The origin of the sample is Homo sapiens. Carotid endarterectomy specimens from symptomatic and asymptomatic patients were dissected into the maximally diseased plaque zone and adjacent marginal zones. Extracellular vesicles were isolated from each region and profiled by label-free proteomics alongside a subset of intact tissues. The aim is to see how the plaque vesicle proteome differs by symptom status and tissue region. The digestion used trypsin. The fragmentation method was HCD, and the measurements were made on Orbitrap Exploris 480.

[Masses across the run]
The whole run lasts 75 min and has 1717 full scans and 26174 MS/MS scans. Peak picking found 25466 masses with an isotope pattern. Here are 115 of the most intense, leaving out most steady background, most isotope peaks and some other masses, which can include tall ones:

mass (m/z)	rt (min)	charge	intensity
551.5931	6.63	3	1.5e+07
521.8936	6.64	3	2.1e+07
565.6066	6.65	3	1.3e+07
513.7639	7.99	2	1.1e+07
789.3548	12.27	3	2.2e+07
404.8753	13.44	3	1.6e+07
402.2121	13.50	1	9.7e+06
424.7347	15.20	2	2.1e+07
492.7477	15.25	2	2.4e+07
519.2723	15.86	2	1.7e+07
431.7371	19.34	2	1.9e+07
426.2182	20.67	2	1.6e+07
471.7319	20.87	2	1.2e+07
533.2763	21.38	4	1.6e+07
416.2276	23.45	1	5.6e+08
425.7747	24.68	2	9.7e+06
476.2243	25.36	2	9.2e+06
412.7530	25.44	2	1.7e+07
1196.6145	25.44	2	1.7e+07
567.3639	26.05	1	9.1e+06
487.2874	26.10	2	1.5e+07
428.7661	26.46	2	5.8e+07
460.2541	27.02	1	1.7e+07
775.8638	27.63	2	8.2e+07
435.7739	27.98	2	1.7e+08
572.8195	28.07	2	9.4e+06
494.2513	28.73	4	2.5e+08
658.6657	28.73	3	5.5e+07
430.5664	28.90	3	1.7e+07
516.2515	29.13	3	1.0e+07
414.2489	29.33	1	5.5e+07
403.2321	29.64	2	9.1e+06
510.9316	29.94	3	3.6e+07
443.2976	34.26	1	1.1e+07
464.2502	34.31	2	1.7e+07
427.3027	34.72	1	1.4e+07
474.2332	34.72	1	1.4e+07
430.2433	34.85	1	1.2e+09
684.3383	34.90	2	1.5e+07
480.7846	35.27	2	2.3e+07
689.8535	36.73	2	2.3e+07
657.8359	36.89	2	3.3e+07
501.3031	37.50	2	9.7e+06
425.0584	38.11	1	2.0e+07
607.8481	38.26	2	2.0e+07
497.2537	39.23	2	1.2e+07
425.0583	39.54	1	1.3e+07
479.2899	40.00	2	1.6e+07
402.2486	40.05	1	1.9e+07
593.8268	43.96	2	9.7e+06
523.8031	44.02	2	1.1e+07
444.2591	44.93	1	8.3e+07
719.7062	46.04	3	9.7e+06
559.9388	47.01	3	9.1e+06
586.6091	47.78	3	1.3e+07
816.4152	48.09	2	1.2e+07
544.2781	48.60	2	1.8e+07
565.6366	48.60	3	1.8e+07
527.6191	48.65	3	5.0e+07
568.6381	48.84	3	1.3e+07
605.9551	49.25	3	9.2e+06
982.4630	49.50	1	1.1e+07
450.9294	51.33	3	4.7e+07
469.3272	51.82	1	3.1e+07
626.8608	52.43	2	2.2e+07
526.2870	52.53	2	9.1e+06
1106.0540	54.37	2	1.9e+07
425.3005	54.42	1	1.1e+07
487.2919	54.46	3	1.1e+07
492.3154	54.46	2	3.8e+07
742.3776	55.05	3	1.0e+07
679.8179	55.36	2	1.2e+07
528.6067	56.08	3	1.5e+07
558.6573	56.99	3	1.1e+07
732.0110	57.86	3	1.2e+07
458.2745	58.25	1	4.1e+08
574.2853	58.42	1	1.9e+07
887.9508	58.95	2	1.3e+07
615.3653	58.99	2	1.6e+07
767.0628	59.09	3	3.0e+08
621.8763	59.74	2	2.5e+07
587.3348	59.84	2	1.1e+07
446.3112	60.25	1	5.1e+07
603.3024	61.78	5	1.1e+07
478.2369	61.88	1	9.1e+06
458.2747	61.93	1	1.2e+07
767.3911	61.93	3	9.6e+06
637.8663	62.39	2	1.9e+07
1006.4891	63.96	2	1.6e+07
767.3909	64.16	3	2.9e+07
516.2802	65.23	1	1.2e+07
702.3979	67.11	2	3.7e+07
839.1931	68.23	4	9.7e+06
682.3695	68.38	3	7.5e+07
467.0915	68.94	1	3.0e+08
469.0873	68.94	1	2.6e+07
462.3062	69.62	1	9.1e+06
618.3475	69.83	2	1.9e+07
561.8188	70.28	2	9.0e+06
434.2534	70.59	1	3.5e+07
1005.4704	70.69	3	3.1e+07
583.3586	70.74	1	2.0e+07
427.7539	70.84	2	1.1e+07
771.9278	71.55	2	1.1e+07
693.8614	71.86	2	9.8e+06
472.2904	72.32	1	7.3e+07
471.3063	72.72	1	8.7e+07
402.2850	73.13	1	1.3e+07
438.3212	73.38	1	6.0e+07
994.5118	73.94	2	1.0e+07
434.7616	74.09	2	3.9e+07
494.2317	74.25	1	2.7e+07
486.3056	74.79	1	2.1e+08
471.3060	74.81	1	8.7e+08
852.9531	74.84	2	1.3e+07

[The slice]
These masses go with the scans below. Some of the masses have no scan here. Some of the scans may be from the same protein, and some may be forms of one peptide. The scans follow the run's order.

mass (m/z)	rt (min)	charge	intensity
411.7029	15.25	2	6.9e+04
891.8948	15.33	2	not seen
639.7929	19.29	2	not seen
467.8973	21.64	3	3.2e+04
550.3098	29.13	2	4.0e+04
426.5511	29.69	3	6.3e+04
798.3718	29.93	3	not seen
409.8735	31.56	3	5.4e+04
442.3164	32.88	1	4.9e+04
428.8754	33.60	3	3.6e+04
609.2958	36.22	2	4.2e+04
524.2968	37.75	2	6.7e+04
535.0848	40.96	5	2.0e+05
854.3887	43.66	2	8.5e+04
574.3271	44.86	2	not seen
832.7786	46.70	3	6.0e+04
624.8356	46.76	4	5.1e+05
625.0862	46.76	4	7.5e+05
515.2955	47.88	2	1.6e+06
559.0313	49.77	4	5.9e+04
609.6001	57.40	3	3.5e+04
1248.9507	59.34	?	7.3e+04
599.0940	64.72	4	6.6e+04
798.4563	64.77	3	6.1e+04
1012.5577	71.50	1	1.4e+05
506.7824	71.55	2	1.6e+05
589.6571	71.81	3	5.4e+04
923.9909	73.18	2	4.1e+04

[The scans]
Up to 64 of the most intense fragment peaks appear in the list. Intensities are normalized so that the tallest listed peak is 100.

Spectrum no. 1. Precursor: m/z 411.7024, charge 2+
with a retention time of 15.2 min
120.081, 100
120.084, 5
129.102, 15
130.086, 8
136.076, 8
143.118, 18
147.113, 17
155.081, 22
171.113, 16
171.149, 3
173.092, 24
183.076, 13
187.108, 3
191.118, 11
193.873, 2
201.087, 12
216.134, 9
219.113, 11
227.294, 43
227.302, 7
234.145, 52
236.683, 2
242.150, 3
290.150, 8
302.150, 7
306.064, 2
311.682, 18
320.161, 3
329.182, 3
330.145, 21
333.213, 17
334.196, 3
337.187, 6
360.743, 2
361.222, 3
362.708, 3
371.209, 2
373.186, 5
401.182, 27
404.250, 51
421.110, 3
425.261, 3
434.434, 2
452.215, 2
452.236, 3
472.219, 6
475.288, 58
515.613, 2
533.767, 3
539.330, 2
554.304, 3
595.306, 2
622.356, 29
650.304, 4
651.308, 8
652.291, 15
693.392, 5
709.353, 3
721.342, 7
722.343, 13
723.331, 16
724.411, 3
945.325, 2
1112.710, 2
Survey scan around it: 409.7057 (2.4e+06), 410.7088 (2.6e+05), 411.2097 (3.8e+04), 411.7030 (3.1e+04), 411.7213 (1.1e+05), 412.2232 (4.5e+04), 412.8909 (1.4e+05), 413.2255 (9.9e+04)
Annotated peaks:
147.113 → y1
337.187 → y2
452.215 → y3
652.291 → y5
723.331 → y6
171.113 → b2
242.150 → b3
129.102 → y1-H2O
130.086 → y1-NH3
320.161 → y2-NH3
143.118 → a2
Candidate: VAAEDW[Trp->Kynurenin]K, probability 40%
Source protein: Immunoglobulin heavy constant alpha 1 (IGHA1, P01876) (or a close relative), if the peptide is right

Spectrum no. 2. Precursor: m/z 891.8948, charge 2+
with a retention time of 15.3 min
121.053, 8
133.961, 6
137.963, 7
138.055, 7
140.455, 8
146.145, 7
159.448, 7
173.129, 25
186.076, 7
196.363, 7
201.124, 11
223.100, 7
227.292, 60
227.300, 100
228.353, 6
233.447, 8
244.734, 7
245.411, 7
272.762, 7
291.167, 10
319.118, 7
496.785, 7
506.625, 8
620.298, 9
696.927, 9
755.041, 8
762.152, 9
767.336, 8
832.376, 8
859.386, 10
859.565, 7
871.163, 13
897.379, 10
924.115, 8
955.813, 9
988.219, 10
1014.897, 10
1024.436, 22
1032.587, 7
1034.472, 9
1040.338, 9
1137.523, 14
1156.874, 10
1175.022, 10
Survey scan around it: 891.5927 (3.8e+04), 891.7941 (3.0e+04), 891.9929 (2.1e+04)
Annotated peaks:
291.167 → y3
620.298 → y6
767.336 → y7
1024.436 → y9
1137.523 → y10
201.124 → b2
832.376 → y8-CH4SO
173.129 → a2
Candidate: TVSDNELQEM[Oxidation]SNQGSK, probability 90%
Source protein: Clusterin (CLU, P10909)

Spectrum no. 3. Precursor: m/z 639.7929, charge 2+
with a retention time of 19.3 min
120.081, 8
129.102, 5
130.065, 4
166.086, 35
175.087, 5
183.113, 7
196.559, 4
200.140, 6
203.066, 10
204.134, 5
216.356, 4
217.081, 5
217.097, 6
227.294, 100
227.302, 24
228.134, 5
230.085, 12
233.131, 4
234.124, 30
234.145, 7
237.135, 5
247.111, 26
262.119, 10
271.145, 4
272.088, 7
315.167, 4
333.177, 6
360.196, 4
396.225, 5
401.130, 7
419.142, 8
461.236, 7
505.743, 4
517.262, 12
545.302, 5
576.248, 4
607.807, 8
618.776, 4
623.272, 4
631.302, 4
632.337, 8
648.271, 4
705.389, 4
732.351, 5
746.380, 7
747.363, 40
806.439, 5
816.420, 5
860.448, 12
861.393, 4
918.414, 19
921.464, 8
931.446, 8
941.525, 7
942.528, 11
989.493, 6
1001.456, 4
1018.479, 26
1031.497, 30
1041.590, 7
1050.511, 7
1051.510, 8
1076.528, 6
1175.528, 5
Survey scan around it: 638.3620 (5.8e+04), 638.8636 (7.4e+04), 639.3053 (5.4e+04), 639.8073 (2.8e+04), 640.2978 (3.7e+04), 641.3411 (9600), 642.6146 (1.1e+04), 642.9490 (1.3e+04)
Annotated peaks:
545.302 → y5
632.337 → y6
747.363 → y7
860.448 → y8
989.493 → y9
1076.528 → y10
203.066 → b2
419.142 → b4
272.088 → b3-H2O
401.130 → b4-H2O
Candidate: SDSELN[Deamidated]SEVAAR, probability 99%
Source protein: Plasma membrane ascorbate-dependent reductase CYBRD1 (CYBRD1, Q53TN4)

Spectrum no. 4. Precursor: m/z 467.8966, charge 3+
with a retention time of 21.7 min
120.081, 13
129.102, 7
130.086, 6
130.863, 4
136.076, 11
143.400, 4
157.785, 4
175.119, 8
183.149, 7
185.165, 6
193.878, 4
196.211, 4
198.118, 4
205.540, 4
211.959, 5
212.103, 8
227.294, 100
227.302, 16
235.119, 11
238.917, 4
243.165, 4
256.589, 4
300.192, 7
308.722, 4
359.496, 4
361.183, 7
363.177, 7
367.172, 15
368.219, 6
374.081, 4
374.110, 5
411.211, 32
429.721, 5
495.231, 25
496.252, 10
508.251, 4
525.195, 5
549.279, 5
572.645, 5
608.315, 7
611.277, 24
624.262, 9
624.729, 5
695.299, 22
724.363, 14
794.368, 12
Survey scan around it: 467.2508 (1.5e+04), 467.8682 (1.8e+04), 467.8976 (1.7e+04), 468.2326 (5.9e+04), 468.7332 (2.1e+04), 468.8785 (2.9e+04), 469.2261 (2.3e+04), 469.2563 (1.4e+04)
Annotated peaks:
367.172 → y3
495.231 → y5
608.315 → y6
525.195 → b4
624.262 → b5
695.299 → b6
794.368 → b7
Candidate: EEHEVAVLGAPHN, probability 99%
Source protein: Interferon-induced transmembrane protein 3 (IFITM3, Q01628)

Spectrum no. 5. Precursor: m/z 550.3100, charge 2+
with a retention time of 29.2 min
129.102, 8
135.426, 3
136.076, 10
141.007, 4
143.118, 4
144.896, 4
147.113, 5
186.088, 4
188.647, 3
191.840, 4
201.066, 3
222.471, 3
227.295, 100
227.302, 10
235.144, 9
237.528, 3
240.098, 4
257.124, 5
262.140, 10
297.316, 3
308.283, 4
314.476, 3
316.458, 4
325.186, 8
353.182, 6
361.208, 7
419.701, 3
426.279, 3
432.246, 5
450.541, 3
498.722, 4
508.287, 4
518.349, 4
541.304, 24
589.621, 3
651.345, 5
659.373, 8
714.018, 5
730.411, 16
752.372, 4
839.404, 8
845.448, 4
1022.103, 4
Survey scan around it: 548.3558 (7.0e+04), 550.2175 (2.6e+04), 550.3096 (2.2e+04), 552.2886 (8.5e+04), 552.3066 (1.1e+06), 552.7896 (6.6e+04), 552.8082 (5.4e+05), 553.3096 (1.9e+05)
Annotated peaks:
147.113 → y1
262.140 → y2
361.208 → y3
432.246 → y4
659.373 → y6
730.411 → y7
186.088 → b2
257.124 → b3
129.102 → y1-H2O
240.098 → b3-NH3
353.182 → b4-NH3
651.345 → b7-NH3
541.304 → prec-H2O++
Candidate: QGALANIAVDK, probability 99%
Source protein: HLA class II histocompatibility antigen, DR alpha chain (HLA-DRA, P01903)

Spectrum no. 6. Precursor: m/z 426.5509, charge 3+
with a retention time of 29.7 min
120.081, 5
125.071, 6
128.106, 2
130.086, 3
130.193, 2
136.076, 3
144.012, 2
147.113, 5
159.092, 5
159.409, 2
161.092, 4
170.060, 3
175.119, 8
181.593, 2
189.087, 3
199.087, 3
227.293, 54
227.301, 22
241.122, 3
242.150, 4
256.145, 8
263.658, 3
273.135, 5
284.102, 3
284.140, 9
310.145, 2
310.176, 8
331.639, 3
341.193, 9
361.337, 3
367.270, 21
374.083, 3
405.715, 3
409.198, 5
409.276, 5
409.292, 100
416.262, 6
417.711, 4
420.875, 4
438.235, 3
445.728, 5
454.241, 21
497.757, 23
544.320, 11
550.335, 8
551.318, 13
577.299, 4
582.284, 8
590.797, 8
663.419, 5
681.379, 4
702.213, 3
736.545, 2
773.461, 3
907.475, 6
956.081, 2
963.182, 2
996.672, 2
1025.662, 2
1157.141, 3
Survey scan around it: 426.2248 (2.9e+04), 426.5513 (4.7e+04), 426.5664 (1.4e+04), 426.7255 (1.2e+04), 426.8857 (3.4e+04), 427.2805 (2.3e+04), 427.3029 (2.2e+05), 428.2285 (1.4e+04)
Annotated peaks:
175.119 → y1
416.262 → y3
544.320 → y4
681.379 → y5
341.193 → y5++
405.715 → y6++
907.475 → y7
454.241 → y7++
497.757 → y8++
590.797 → y9++
284.140 → b2
445.728 → y7-NH3++
582.284 → y9-NH3++
256.145 → a2
420.875 → prec-NH3+++
159.092 → immonium W
Candidate: PWSPEHQLQR, probability 99%
Source protein: Amine oxidase [copper-containing] 3 (AOC3, Q16853)

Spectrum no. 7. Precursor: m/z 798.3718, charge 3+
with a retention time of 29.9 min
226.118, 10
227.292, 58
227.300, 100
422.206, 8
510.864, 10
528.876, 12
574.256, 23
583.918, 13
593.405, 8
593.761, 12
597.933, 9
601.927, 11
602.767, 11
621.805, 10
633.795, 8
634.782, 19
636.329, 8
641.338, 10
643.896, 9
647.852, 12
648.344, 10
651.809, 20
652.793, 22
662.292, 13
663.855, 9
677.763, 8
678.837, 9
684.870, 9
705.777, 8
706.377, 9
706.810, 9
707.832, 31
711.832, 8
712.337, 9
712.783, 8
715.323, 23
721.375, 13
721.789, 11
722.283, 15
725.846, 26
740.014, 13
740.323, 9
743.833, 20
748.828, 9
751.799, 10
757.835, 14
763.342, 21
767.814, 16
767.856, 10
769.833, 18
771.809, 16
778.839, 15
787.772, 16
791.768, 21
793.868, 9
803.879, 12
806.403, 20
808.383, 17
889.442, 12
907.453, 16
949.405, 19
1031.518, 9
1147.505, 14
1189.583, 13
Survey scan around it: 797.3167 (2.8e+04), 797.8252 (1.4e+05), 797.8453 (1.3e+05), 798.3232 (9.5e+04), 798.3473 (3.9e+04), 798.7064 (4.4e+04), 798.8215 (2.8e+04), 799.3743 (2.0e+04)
Annotated peaks:
662.292 → y6
763.342 → y7
949.405 → y9
1147.505 → y11
574.256 → y11++
602.767 → y12++
715.323 → y14++
743.833 → y15++
808.383 → b9
907.453 → b10
1189.583 → b13
593.761 → y12-H2O++
706.810 → y14-NH3++
711.832 → y15-CH4SO++
889.442 → b10-H2O
712.337 → y15-CH4SO++ isotope
Candidate: TGPP[Oxidation]GP[Oxidation]P[Oxidation]GVVGPQGPTGETGPM[Oxidation]GER, probability 15%; else TGP[Oxidation]P[Oxidation]GPP[Oxidation]GVVGPQGPTGETGPM[Oxidation]GER, probability 15%
Source protein: Collagen alpha-1(V) chain (COL5A1, P20908), if the peptide is right

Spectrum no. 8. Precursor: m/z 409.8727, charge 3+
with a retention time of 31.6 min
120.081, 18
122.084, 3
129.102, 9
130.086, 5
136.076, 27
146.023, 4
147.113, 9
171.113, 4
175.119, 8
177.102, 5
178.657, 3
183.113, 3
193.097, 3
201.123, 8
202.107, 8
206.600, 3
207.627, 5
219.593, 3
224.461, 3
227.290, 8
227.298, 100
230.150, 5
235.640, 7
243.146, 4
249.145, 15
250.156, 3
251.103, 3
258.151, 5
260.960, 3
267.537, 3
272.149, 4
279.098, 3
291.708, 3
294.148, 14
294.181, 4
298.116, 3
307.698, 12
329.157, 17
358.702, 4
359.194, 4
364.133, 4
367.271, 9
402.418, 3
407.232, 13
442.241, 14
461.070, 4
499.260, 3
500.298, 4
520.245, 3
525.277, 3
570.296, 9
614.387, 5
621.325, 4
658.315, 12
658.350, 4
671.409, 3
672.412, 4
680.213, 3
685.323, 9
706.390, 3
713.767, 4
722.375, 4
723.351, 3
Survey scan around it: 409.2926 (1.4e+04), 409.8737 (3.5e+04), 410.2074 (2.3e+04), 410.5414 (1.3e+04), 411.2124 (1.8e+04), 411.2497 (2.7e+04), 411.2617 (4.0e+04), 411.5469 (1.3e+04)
Annotated peaks:
147.113 → y1
294.148 → y2
407.232 → y3
570.296 → y4
685.323 → y5
329.157 → b3
442.241 → b4
272.149 → b5++
658.315 → b6
129.102 → y1-H2O
130.086 → y1-NH3
230.150 → y2-CH4SO
621.325 → y5-CH4SO
722.375 → y6-CH4SO
525.277 → b5-H2O
136.076 → immonium Y
Candidate: GRDLTDYLM[Oxidation]K, probability 99%
Source protein: Actin, cytoplasmic 2 (ACTG1, P63261) (or a close relative)

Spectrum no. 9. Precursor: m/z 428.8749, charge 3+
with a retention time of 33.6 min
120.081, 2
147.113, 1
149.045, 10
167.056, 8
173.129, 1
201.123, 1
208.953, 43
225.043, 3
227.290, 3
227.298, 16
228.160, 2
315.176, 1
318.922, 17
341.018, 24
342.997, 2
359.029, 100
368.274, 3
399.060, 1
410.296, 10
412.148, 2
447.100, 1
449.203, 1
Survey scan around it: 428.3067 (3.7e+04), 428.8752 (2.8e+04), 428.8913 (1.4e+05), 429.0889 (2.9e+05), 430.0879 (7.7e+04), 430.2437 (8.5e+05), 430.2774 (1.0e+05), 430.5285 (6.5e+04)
Annotated peaks: no ion series assigned
Candidate: none found

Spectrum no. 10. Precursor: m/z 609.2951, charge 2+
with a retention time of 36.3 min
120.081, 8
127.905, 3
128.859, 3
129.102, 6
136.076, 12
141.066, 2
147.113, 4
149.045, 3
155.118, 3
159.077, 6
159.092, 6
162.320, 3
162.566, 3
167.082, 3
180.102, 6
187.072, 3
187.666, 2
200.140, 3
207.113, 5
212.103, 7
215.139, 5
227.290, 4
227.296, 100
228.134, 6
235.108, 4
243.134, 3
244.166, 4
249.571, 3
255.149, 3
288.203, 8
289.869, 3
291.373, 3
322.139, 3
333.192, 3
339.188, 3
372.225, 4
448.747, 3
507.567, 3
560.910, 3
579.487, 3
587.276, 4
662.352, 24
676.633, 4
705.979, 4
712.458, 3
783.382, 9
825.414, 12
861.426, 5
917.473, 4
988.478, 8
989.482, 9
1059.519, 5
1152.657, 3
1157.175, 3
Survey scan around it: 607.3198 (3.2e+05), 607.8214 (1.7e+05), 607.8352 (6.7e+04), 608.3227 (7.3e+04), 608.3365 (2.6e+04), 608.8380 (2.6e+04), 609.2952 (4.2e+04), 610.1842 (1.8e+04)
Annotated peaks:
147.113 → y1
244.166 → y2
662.352 → y6
825.414 → y7
988.478 → y8
1059.519 → y9
159.077 → b2
129.102 → y1-H2O
141.066 → b2-H2O
212.103 → b3-H2O
322.139 → int. SAY
120.081 → immonium F
136.076 → immonium Y
989.482 → y8 isotope
Candidate: ASAYYPSSFPK, probability 99%
Source protein: Transmembrane protein 119 (TMEM119, Q4V9L6)

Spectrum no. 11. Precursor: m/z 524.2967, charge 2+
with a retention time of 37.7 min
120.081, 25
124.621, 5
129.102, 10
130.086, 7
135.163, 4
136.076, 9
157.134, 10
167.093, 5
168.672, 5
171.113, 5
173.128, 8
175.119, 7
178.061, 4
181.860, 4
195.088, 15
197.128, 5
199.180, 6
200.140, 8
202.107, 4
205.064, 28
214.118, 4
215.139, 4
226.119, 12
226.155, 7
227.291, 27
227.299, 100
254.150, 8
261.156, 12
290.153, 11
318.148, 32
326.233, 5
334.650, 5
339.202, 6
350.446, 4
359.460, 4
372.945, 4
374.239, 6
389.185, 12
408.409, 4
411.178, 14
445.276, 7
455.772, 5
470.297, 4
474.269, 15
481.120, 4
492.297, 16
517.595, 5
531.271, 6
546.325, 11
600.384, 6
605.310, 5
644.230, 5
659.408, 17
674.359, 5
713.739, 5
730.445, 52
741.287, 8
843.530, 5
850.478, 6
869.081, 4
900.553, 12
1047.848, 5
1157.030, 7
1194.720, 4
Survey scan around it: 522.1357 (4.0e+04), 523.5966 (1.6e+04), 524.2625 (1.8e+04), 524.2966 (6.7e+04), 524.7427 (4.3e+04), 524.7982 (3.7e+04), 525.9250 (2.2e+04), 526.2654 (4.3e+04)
Annotated peaks:
261.156 → y2
374.239 → y3
445.276 → y4
546.325 → y5
659.408 → y6
730.445 → y7
843.530 → y8
900.553 → y9
205.064 → b2
318.148 → b3
389.185 → b4
674.359 → b7
129.102 → y1-H2O
130.086 → y1-NH3
254.150 → b3-CH4SO
290.153 → a3
492.297 → prec-CH4SO++
Candidate: M[Oxidation]GLALTALNK, probability 99%
Source protein: Small glutamine-rich tetratricopeptide repeat-containing protein beta (SGTB, Q96EQ0)

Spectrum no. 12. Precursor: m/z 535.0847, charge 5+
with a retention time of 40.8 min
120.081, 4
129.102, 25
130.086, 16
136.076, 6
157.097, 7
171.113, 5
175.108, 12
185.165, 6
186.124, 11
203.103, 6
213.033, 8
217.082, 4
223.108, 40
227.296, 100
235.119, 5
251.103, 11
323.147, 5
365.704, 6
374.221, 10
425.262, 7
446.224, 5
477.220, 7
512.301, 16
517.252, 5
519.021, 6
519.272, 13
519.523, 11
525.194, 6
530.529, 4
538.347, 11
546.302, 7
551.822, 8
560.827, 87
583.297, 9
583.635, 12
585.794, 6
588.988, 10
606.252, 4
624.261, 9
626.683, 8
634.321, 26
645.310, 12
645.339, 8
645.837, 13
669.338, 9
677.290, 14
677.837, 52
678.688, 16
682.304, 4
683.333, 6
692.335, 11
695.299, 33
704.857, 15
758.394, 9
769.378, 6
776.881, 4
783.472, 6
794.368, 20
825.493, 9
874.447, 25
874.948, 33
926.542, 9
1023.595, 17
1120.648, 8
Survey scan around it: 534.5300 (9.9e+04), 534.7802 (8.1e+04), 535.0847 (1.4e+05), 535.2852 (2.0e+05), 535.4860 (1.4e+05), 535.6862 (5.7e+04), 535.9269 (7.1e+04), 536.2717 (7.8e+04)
Against scan 4, the neutral mass is about 1269.72 Da heavier. The peaks in common include scan 4's b4, b5, b6 and b7.
Annotated peaks:
425.262 → y3
538.347 → y4
825.493 → y7
926.542 → y8
1023.595 → y9
512.301 → y9++
1120.648 → y10
560.827 → y10++
374.221 → y10+++
546.302 → y15+++
588.988 → y17+++
626.683 → y18+++
525.194 → b4
624.261 → b5
695.299 → b6
794.368 → b7
692.335 → b13++
551.822 → y10-H2O++
606.252 → b5-H2O
677.290 → b6-H2O
683.333 → b13-H2O++
517.252 → int. PHNPA
Candidate: EEHEVAVLGAPHNPAPPTSTVIHIR, probability 99%
Source protein: Interferon-induced transmembrane protein 3 (IFITM3, Q01628)

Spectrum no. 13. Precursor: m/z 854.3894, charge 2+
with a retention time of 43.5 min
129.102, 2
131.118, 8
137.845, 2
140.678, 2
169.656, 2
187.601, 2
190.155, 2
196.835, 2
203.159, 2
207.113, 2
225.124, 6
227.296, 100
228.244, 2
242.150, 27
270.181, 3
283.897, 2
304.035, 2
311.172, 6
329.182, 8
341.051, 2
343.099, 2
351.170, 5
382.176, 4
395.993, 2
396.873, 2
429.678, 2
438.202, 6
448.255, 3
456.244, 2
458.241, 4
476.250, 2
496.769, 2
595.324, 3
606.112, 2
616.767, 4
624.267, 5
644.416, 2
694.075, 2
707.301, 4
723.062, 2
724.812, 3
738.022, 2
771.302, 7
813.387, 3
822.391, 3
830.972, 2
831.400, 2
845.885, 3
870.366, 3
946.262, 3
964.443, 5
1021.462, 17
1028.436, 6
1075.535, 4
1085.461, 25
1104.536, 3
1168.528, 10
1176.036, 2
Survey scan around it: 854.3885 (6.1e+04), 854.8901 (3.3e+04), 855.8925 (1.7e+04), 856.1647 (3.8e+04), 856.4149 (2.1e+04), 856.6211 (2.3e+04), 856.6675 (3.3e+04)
Annotated peaks:
351.170 → y3
438.202 → y4
624.267 → y6
771.302 → y7
870.366 → y8
1028.436 → y10
1085.461 → y11
616.767 → y12++
242.150 → b2
329.182 → b3
476.250 → b4
129.102 → y1-H2O
707.301 → y7-CH4SO
964.443 → y10-CH4SO
1021.462 → y11-CH4SO
1168.528 → y12-CH4SO
724.812 → y14-H2O++
225.124 → b2-NH3
311.172 → b3-H2O
458.241 → b4-H2O
448.255 → a4
822.391 → prec-CH4SO++
382.176 → int. SFF
Candidate: LQSFFGGTVM[Oxidation]GESGM[Oxidation]K, probability 99%
Source protein: Integrin alpha-3 (ITGA3, P26006)

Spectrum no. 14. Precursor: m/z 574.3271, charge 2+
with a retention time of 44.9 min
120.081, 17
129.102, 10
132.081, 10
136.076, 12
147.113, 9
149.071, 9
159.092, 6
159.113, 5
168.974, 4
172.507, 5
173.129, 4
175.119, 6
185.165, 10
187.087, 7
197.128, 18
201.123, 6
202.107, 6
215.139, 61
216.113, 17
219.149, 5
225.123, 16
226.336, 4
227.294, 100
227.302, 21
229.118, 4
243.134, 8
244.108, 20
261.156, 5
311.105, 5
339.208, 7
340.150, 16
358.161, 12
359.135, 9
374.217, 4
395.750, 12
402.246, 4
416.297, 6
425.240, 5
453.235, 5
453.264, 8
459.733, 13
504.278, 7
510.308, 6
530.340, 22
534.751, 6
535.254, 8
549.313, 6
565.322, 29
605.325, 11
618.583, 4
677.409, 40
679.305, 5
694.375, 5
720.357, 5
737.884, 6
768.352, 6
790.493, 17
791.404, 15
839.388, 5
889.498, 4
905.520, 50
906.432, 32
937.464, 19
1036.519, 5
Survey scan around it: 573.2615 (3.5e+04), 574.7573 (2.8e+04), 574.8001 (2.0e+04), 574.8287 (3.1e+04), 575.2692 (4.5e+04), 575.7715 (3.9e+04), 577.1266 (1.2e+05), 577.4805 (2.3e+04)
Annotated peaks:
175.119 → y1
402.246 → y3
530.340 → y4
790.493 → y6
395.750 → y6++
905.520 → y7
453.264 → y7++
243.134 → b2
358.161 → b3
225.123 → b2-H2O
340.150 → b3-H2O
215.139 → a2
565.322 → prec-H2O++
120.081 → immonium F
Candidate: LEDFIKNLR, probability 85%; else LEDIFKNLR, probability 15%
Source protein: IQ motif and SEC7 domain-containing protein 1 (IQSEC1, Q6DN90)
Probable second peptide in the scan: GWDWTSGVNK/2 at m/z 575.27, with y1 147.113, b2 244.108, y2 261.156, b3 359.135, y5 504.278, y6 605.325, y7 791.404, y8 906.432

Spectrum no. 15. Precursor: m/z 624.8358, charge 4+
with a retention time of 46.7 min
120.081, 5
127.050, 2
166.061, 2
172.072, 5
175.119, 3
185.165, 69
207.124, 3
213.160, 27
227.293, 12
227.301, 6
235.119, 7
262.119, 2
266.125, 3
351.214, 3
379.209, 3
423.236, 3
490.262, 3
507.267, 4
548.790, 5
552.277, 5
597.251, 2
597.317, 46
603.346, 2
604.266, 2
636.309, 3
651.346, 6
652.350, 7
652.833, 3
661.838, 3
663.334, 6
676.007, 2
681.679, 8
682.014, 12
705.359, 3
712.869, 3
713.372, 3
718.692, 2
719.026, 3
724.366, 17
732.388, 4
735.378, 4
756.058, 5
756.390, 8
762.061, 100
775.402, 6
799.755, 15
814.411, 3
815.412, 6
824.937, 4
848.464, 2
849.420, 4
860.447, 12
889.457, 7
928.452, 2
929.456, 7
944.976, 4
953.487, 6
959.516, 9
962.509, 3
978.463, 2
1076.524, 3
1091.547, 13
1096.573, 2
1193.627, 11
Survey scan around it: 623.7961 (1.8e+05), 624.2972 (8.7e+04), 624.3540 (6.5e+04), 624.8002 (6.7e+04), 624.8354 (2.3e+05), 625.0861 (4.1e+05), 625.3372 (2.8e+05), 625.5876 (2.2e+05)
Annotated peaks:
175.119 → y1
490.262 → y4
603.346 → y5
732.388 → y6
860.447 → y7
959.516 → y8
1096.573 → y9
548.790 → y9++
1193.627 → y10
597.317 → y10++
661.838 → y11++
775.402 → y13++
824.937 → y14++
889.457 → y15++
953.487 → y16++
681.679 → y17+++
705.359 → y18+++
724.366 → y19+++
762.061 → y20+++
799.755 → y21+++
213.160 → b2
848.464 → b8
652.350 → b12++
652.833 → y11-H2O++
944.976 → y16-NH3++
185.165 → a2
207.124 → int. PH-CO
235.119 → int. PH
266.125 → int. HQ
379.209 → int. LGAH
682.014 → y17+++ isotope
Candidate: VILGAHQEVNLEPHVQEIEVSR, probability 99%
Source protein: Plasminogen (PLG, P00747)
Probable second peptide in the scan: GNFNYVEFTR/2 at m/z 623.80, with b2 172.072, y3 423.236, y4 552.277, y5 651.346, y6 814.411, y7 928.452

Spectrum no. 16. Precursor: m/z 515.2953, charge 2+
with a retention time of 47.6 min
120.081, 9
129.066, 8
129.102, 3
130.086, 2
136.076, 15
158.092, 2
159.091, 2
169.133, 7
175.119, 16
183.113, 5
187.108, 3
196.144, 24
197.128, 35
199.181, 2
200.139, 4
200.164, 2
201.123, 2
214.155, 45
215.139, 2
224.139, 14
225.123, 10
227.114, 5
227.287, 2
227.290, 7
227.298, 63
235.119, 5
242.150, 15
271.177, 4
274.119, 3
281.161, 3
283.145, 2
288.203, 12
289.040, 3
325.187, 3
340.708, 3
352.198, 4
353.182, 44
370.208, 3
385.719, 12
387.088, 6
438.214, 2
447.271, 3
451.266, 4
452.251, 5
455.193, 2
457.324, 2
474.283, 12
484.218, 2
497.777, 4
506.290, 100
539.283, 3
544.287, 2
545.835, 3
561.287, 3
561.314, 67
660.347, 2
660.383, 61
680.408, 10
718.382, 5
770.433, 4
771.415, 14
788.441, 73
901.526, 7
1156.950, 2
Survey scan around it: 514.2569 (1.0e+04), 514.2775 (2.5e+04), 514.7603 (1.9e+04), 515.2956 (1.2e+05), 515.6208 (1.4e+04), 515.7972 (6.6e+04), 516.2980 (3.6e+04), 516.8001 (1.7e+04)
Annotated peaks:
175.119 → y1
288.203 → y2
474.283 → y3
561.314 → y4
281.161 → y4++
660.383 → y5
788.441 → y6
901.526 → y7
451.266 → y7++
242.150 → b2
370.208 → b3
158.092 → y1-NH3
271.177 → y2-NH3
544.287 → y4-NH3
770.433 → y6-H2O
771.415 → y6-NH3
385.719 → y6-H2O++
224.139 → b2-H2O
225.123 → b2-NH3
352.198 → b3-H2O
353.182 → b3-NH3
452.251 → b4-NH3
539.283 → b5-NH3
214.155 → a2
506.290 → prec-H2O++
187.108 → int. VS
274.119 → int. SW
159.091 → immonium W
Candidate: QIQVSWLR, probability 99%
Source protein: Immunoglobulin heavy constant mu (IGHM, P01871)

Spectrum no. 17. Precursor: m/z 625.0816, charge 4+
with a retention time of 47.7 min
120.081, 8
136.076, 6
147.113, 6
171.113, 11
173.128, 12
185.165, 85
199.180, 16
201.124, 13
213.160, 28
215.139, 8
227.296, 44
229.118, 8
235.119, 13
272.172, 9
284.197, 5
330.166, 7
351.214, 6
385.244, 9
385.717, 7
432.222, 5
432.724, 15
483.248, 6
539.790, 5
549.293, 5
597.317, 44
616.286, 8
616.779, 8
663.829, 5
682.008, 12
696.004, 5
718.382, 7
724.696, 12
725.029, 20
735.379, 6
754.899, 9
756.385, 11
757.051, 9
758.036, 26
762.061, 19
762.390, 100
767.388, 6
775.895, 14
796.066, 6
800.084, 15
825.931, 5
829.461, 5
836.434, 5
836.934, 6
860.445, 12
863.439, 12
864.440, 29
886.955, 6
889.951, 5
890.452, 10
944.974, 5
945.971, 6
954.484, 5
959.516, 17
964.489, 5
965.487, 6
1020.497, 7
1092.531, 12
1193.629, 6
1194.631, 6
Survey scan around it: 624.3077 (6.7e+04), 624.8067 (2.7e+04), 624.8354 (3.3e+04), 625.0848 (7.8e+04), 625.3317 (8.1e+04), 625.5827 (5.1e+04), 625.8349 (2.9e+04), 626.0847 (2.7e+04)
Against scan 15, this peptide measures about 0.98 Da heavier. Shared peaks include scan 15's b2, y7, y8, y10 and y10++. Shifted by that mass, divided by the ion's charge: scan 15's y13++ to 775.895, y15++ to 889.951, y17+++ to 682.008, y19+++ to 724.696, y20+++ to 762.390.
Annotated peaks:
860.445 → y7
959.516 → y8
1193.629 → y10
597.317 → y10++
718.382 → y12++
775.895 → y13++
889.951 → y15++
682.008 → y17+++
724.696 → y19+++
762.390 → y20+++
800.084 → y21+++
213.160 → b2
539.790 → y9-H2O++
767.388 → y13-NH3++
944.974 → y16-H2O++
185.165 → a2
171.113 → int. LG
201.124 → int. EV-CO
229.118 → int. EV
235.119 → int. PH
284.197 → int. ILG
725.029 → y19+++ isotope
890.452 → y15++ isotope
1194.631 → y10 isotope
Candidate: VILGAHQEVN[Deamidated]LEPHVQEIEVSR, probability 90%
Source protein: Plasminogen (PLG, P00747)

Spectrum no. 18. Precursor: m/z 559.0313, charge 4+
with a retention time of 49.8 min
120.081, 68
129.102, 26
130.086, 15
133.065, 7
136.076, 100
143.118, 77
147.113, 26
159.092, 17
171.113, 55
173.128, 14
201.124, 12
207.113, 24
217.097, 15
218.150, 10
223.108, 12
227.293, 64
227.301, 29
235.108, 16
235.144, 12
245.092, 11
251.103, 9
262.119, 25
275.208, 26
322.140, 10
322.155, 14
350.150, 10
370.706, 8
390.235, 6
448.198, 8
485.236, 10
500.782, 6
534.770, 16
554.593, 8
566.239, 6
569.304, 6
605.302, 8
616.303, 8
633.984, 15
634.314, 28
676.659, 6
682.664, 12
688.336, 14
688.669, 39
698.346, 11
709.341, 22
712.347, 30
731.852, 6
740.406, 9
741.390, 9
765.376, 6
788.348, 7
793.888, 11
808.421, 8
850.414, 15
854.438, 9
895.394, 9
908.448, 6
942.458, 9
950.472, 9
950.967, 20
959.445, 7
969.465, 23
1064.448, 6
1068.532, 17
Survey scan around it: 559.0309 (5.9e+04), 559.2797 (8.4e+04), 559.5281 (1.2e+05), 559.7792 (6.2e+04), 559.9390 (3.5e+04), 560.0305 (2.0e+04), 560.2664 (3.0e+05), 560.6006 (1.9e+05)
Annotated peaks:
147.113 → y1
275.208 → y2
740.406 → y6
370.706 → y6++
500.782 → y8++
850.414 → y14++
950.472 → y16++
633.984 → y16+++
688.336 → y17+++
171.113 → b2
129.102 → y1-H2O
130.086 → y1-NH3
143.118 → a2
322.140 → int. AYS
120.081 → immonium F
136.076 → immonium Y
634.314 → y16+++ isotope
950.967 → y16++ isotope
Candidate: VAYSLNGHEFDFIHDVNKK, probability 90%
Source protein: Lactadherin (MFGE8, Q08431)

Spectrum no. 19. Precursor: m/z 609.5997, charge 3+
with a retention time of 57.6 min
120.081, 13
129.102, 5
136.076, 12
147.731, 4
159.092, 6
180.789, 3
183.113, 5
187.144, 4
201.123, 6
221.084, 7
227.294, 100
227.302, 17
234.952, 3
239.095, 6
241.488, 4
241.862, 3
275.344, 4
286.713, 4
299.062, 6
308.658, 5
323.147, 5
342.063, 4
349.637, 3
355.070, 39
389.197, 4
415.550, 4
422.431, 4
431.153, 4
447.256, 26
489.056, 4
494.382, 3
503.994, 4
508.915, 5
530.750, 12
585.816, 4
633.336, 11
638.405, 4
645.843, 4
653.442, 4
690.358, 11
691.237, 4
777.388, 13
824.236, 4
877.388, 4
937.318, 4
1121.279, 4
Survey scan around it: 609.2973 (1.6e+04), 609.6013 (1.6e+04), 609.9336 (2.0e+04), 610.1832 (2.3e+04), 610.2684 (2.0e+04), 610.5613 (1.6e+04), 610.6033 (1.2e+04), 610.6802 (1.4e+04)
Annotated peaks: no ion series assigned
Candidate: none found

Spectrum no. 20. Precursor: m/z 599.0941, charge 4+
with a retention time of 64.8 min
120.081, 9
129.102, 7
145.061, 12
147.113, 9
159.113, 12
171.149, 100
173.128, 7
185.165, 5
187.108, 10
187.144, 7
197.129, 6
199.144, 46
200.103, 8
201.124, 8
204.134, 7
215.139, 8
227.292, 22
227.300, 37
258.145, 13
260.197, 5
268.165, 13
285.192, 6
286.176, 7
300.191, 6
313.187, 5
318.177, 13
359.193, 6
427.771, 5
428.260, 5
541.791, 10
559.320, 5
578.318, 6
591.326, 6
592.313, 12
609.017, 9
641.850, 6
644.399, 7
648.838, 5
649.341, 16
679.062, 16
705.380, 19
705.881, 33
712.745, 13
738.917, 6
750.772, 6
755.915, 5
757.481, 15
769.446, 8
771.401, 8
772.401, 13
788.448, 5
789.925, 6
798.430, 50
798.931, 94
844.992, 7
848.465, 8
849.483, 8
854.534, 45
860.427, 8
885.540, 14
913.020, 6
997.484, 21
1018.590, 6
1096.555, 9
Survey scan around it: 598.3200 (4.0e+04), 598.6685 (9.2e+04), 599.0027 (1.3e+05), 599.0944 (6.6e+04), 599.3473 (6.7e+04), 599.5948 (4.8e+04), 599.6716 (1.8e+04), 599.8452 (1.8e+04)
Annotated peaks:
147.113 → y1
260.197 → y2
187.144 → y3++
757.481 → y7
854.534 → y8
427.771 → y8++
913.020 → y17++
609.017 → y17+++
679.062 → y19+++
712.745 → y20+++
769.446 → y22+++
145.061 → b2
258.145 → b3
359.193 → b4
559.320 → b11++
129.102 → y1-H2O
Candidate: SGLTPLHLVAQEGHVPVADVLIK, probability 99%
Source protein: Ankyrin-1 (ANK1, P16157)
Probable second peptide in the scan: VVSVLTVVHQDWLNGK/3 at m/z 598.67, with b2 199.144, y2 204.134, b3 286.176, y3 318.177, y7 860.427, y8 997.484, y9 1096.555

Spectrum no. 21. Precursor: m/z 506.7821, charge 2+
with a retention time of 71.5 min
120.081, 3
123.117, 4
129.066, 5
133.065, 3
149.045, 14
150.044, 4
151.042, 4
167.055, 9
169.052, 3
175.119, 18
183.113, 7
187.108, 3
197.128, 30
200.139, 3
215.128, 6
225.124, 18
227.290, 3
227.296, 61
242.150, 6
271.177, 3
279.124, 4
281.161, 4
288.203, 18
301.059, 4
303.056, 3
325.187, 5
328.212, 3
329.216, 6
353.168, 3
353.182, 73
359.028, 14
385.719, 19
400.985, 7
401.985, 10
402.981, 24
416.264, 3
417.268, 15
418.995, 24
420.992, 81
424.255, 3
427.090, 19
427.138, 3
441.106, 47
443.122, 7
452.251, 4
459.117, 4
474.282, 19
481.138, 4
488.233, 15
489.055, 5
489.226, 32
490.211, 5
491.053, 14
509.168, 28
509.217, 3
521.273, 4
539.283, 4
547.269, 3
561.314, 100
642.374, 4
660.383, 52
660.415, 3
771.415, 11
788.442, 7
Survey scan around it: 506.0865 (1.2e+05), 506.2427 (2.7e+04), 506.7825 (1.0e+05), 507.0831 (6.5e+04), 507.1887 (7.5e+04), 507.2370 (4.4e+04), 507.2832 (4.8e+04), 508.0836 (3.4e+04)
Relative to scan 16, this peptide measures about 17.03 Da lighter. The peaks in common include scan 16's y1, y2, y3, y4, y4++, y5 and y6. Shifted by that mass: that scan's b2 to 225.124, b3 to 353.182.
Annotated peaks:
175.119 → y1
288.203 → y2
474.282 → y3
561.314 → y4
281.161 → y4++
660.383 → y5
788.442 → y6
225.124 → b2
353.182 → b3
452.251 → b4
539.283 → b5
271.177 → y2-NH3
642.374 → y5-H2O
771.415 → y6-NH3
385.719 → y6-H2O++
521.273 → b5-H2O
197.128 → a2
325.187 → a3
424.255 → a4
187.108 → int. VS
242.150 → int. IQ
Candidate: [Gln->pyro-Glu]-QIQVSWLR, probability 99%
Source protein: Immunoglobulin heavy constant mu (IGHM, P01871)

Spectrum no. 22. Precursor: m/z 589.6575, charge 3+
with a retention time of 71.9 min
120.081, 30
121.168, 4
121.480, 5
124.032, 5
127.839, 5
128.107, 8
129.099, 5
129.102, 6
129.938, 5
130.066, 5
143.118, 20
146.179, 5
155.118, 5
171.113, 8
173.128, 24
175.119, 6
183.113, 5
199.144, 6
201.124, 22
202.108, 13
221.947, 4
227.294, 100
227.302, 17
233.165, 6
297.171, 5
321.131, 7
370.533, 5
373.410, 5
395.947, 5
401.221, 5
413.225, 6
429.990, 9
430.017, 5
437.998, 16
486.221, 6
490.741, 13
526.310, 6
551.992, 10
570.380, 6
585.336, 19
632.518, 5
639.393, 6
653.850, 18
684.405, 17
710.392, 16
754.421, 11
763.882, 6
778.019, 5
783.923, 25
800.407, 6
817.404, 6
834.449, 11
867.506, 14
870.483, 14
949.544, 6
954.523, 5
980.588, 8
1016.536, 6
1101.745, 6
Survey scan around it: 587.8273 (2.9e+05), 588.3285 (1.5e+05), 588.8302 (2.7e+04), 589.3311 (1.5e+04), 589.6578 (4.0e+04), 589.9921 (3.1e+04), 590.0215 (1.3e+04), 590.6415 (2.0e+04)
Annotated peaks:
175.119 → y1
585.336 → y5
684.405 → y6
870.483 → y7
653.850 → y11++
710.392 → y12++
783.923 → y13++
834.449 → y14++
201.124 → b2
183.113 → b2-H2O
173.128 → a2
120.081 → immonium F
Candidate: VTFLGLQ[Deamidated]HWVPELAR, probability 95%
Source protein: Lactadherin (MFGE8, Q08431)

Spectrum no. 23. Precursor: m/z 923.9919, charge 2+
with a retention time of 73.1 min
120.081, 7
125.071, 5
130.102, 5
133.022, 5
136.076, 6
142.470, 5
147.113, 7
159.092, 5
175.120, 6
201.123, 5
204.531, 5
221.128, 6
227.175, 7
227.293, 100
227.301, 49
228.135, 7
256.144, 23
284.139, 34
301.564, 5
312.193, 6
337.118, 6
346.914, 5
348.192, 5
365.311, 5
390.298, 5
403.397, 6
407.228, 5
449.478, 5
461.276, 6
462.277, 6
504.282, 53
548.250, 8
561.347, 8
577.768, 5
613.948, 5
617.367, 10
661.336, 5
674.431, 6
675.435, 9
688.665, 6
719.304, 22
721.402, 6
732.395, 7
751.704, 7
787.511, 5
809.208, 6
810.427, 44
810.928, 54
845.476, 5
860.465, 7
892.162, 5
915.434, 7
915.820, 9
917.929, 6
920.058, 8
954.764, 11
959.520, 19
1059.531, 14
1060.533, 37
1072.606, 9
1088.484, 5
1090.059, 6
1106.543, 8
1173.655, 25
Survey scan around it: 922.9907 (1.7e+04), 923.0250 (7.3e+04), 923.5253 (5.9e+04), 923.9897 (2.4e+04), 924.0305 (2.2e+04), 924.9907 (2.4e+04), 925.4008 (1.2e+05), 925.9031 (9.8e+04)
Annotated peaks:
147.113 → y1
407.228 → y3
504.282 → y4
617.367 → y5
732.395 → y6
845.476 → y7
959.520 → y8
1072.606 → y9
1173.655 → y10
810.427 → y13++
228.135 → b3
548.250 → int. PWYT
661.336 → int. PWYTI
136.076 → immonium Y
159.092 → immonium W
810.928 → y13++ isotope
Candidate: GAVPWYTINLDLPPYK, probability 99%
Source protein: Acid ceramidase (ASAH1, Q13510)

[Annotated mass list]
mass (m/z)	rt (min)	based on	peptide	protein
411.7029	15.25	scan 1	VAAEDW[Trp->Kynurenin]K (only a guess)	IGHA1 (or a close relative), if the peptide is right
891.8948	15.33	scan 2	TVSDNELQEM[Oxidation]SNQGSK	CLU
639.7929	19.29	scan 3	SDSELN[Deamidated]SEVAAR	CYBRD1
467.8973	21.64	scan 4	EEHEVAVLGAPHN	IFITM3
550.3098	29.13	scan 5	QGALANIAVDK	HLA-DRA
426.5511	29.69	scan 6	PWSPEHQLQR	AOC3
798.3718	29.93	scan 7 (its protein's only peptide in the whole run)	TGPP[Oxidation]GP[Oxidation]P[Oxidation]GVVGPQGPTGETGPM[Oxidation]GER (only a guess)	COL5A1, if the peptide is right (rests on one peptide)
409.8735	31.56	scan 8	GRDLTDYLM[Oxidation]K	ACTG1 (or a close relative)
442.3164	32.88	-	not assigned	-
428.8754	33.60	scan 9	not assigned	-
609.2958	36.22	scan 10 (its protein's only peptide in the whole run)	ASAYYPSSFPK	TMEM119 (rests on one peptide)
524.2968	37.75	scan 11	M[Oxidation]GLALTALNK	SGTB
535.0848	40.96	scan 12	EEHEVAVLGAPHNPAPPTSTVIHIR	IFITM3
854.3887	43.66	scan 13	LQSFFGGTVM[Oxidation]GESGM[Oxidation]K	ITGA3
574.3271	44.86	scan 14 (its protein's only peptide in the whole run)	LEDFIKNLR	IQSEC1 (rests on one peptide)
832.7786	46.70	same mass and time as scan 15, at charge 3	VILGAHQEVNLEPHVQEIEVSR	PLG
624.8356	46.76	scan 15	VILGAHQEVNLEPHVQEIEVSR	PLG
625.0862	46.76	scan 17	VILGAHQEVN[Deamidated]LEPHVQEIEVSR	PLG
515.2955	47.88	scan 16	QIQVSWLR	IGHM
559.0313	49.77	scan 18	VAYSLNGHEFDFIHDVNKK	MFGE8
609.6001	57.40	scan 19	not assigned	-
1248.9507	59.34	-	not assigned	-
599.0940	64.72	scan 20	SGLTPLHLVAQEGHVPVADVLIK	ANK1
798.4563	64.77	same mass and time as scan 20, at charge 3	SGLTPLHLVAQEGHVPVADVLIK	ANK1
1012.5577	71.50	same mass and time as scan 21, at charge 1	[Gln->pyro-Glu]-QIQVSWLR	IGHM
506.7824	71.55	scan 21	[Gln->pyro-Glu]-QIQVSWLR	IGHM
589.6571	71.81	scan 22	VTFLGLQ[Deamidated]HWVPELAR	MFGE8
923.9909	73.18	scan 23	GAVPWYTINLDLPPYK	ASAH1

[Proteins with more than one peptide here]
- Scans 4 and 12: 2 peptides of Interferon-induced transmembrane protein 3 (IFITM3, Q01628). These scans cover residues 25-49 of its 133 residues.
- Scans 18 and 22: 2 peptides of Lactadherin (MFGE8, Q08431). These scans cover residues 93-107 and 160-178 of its 387 residues.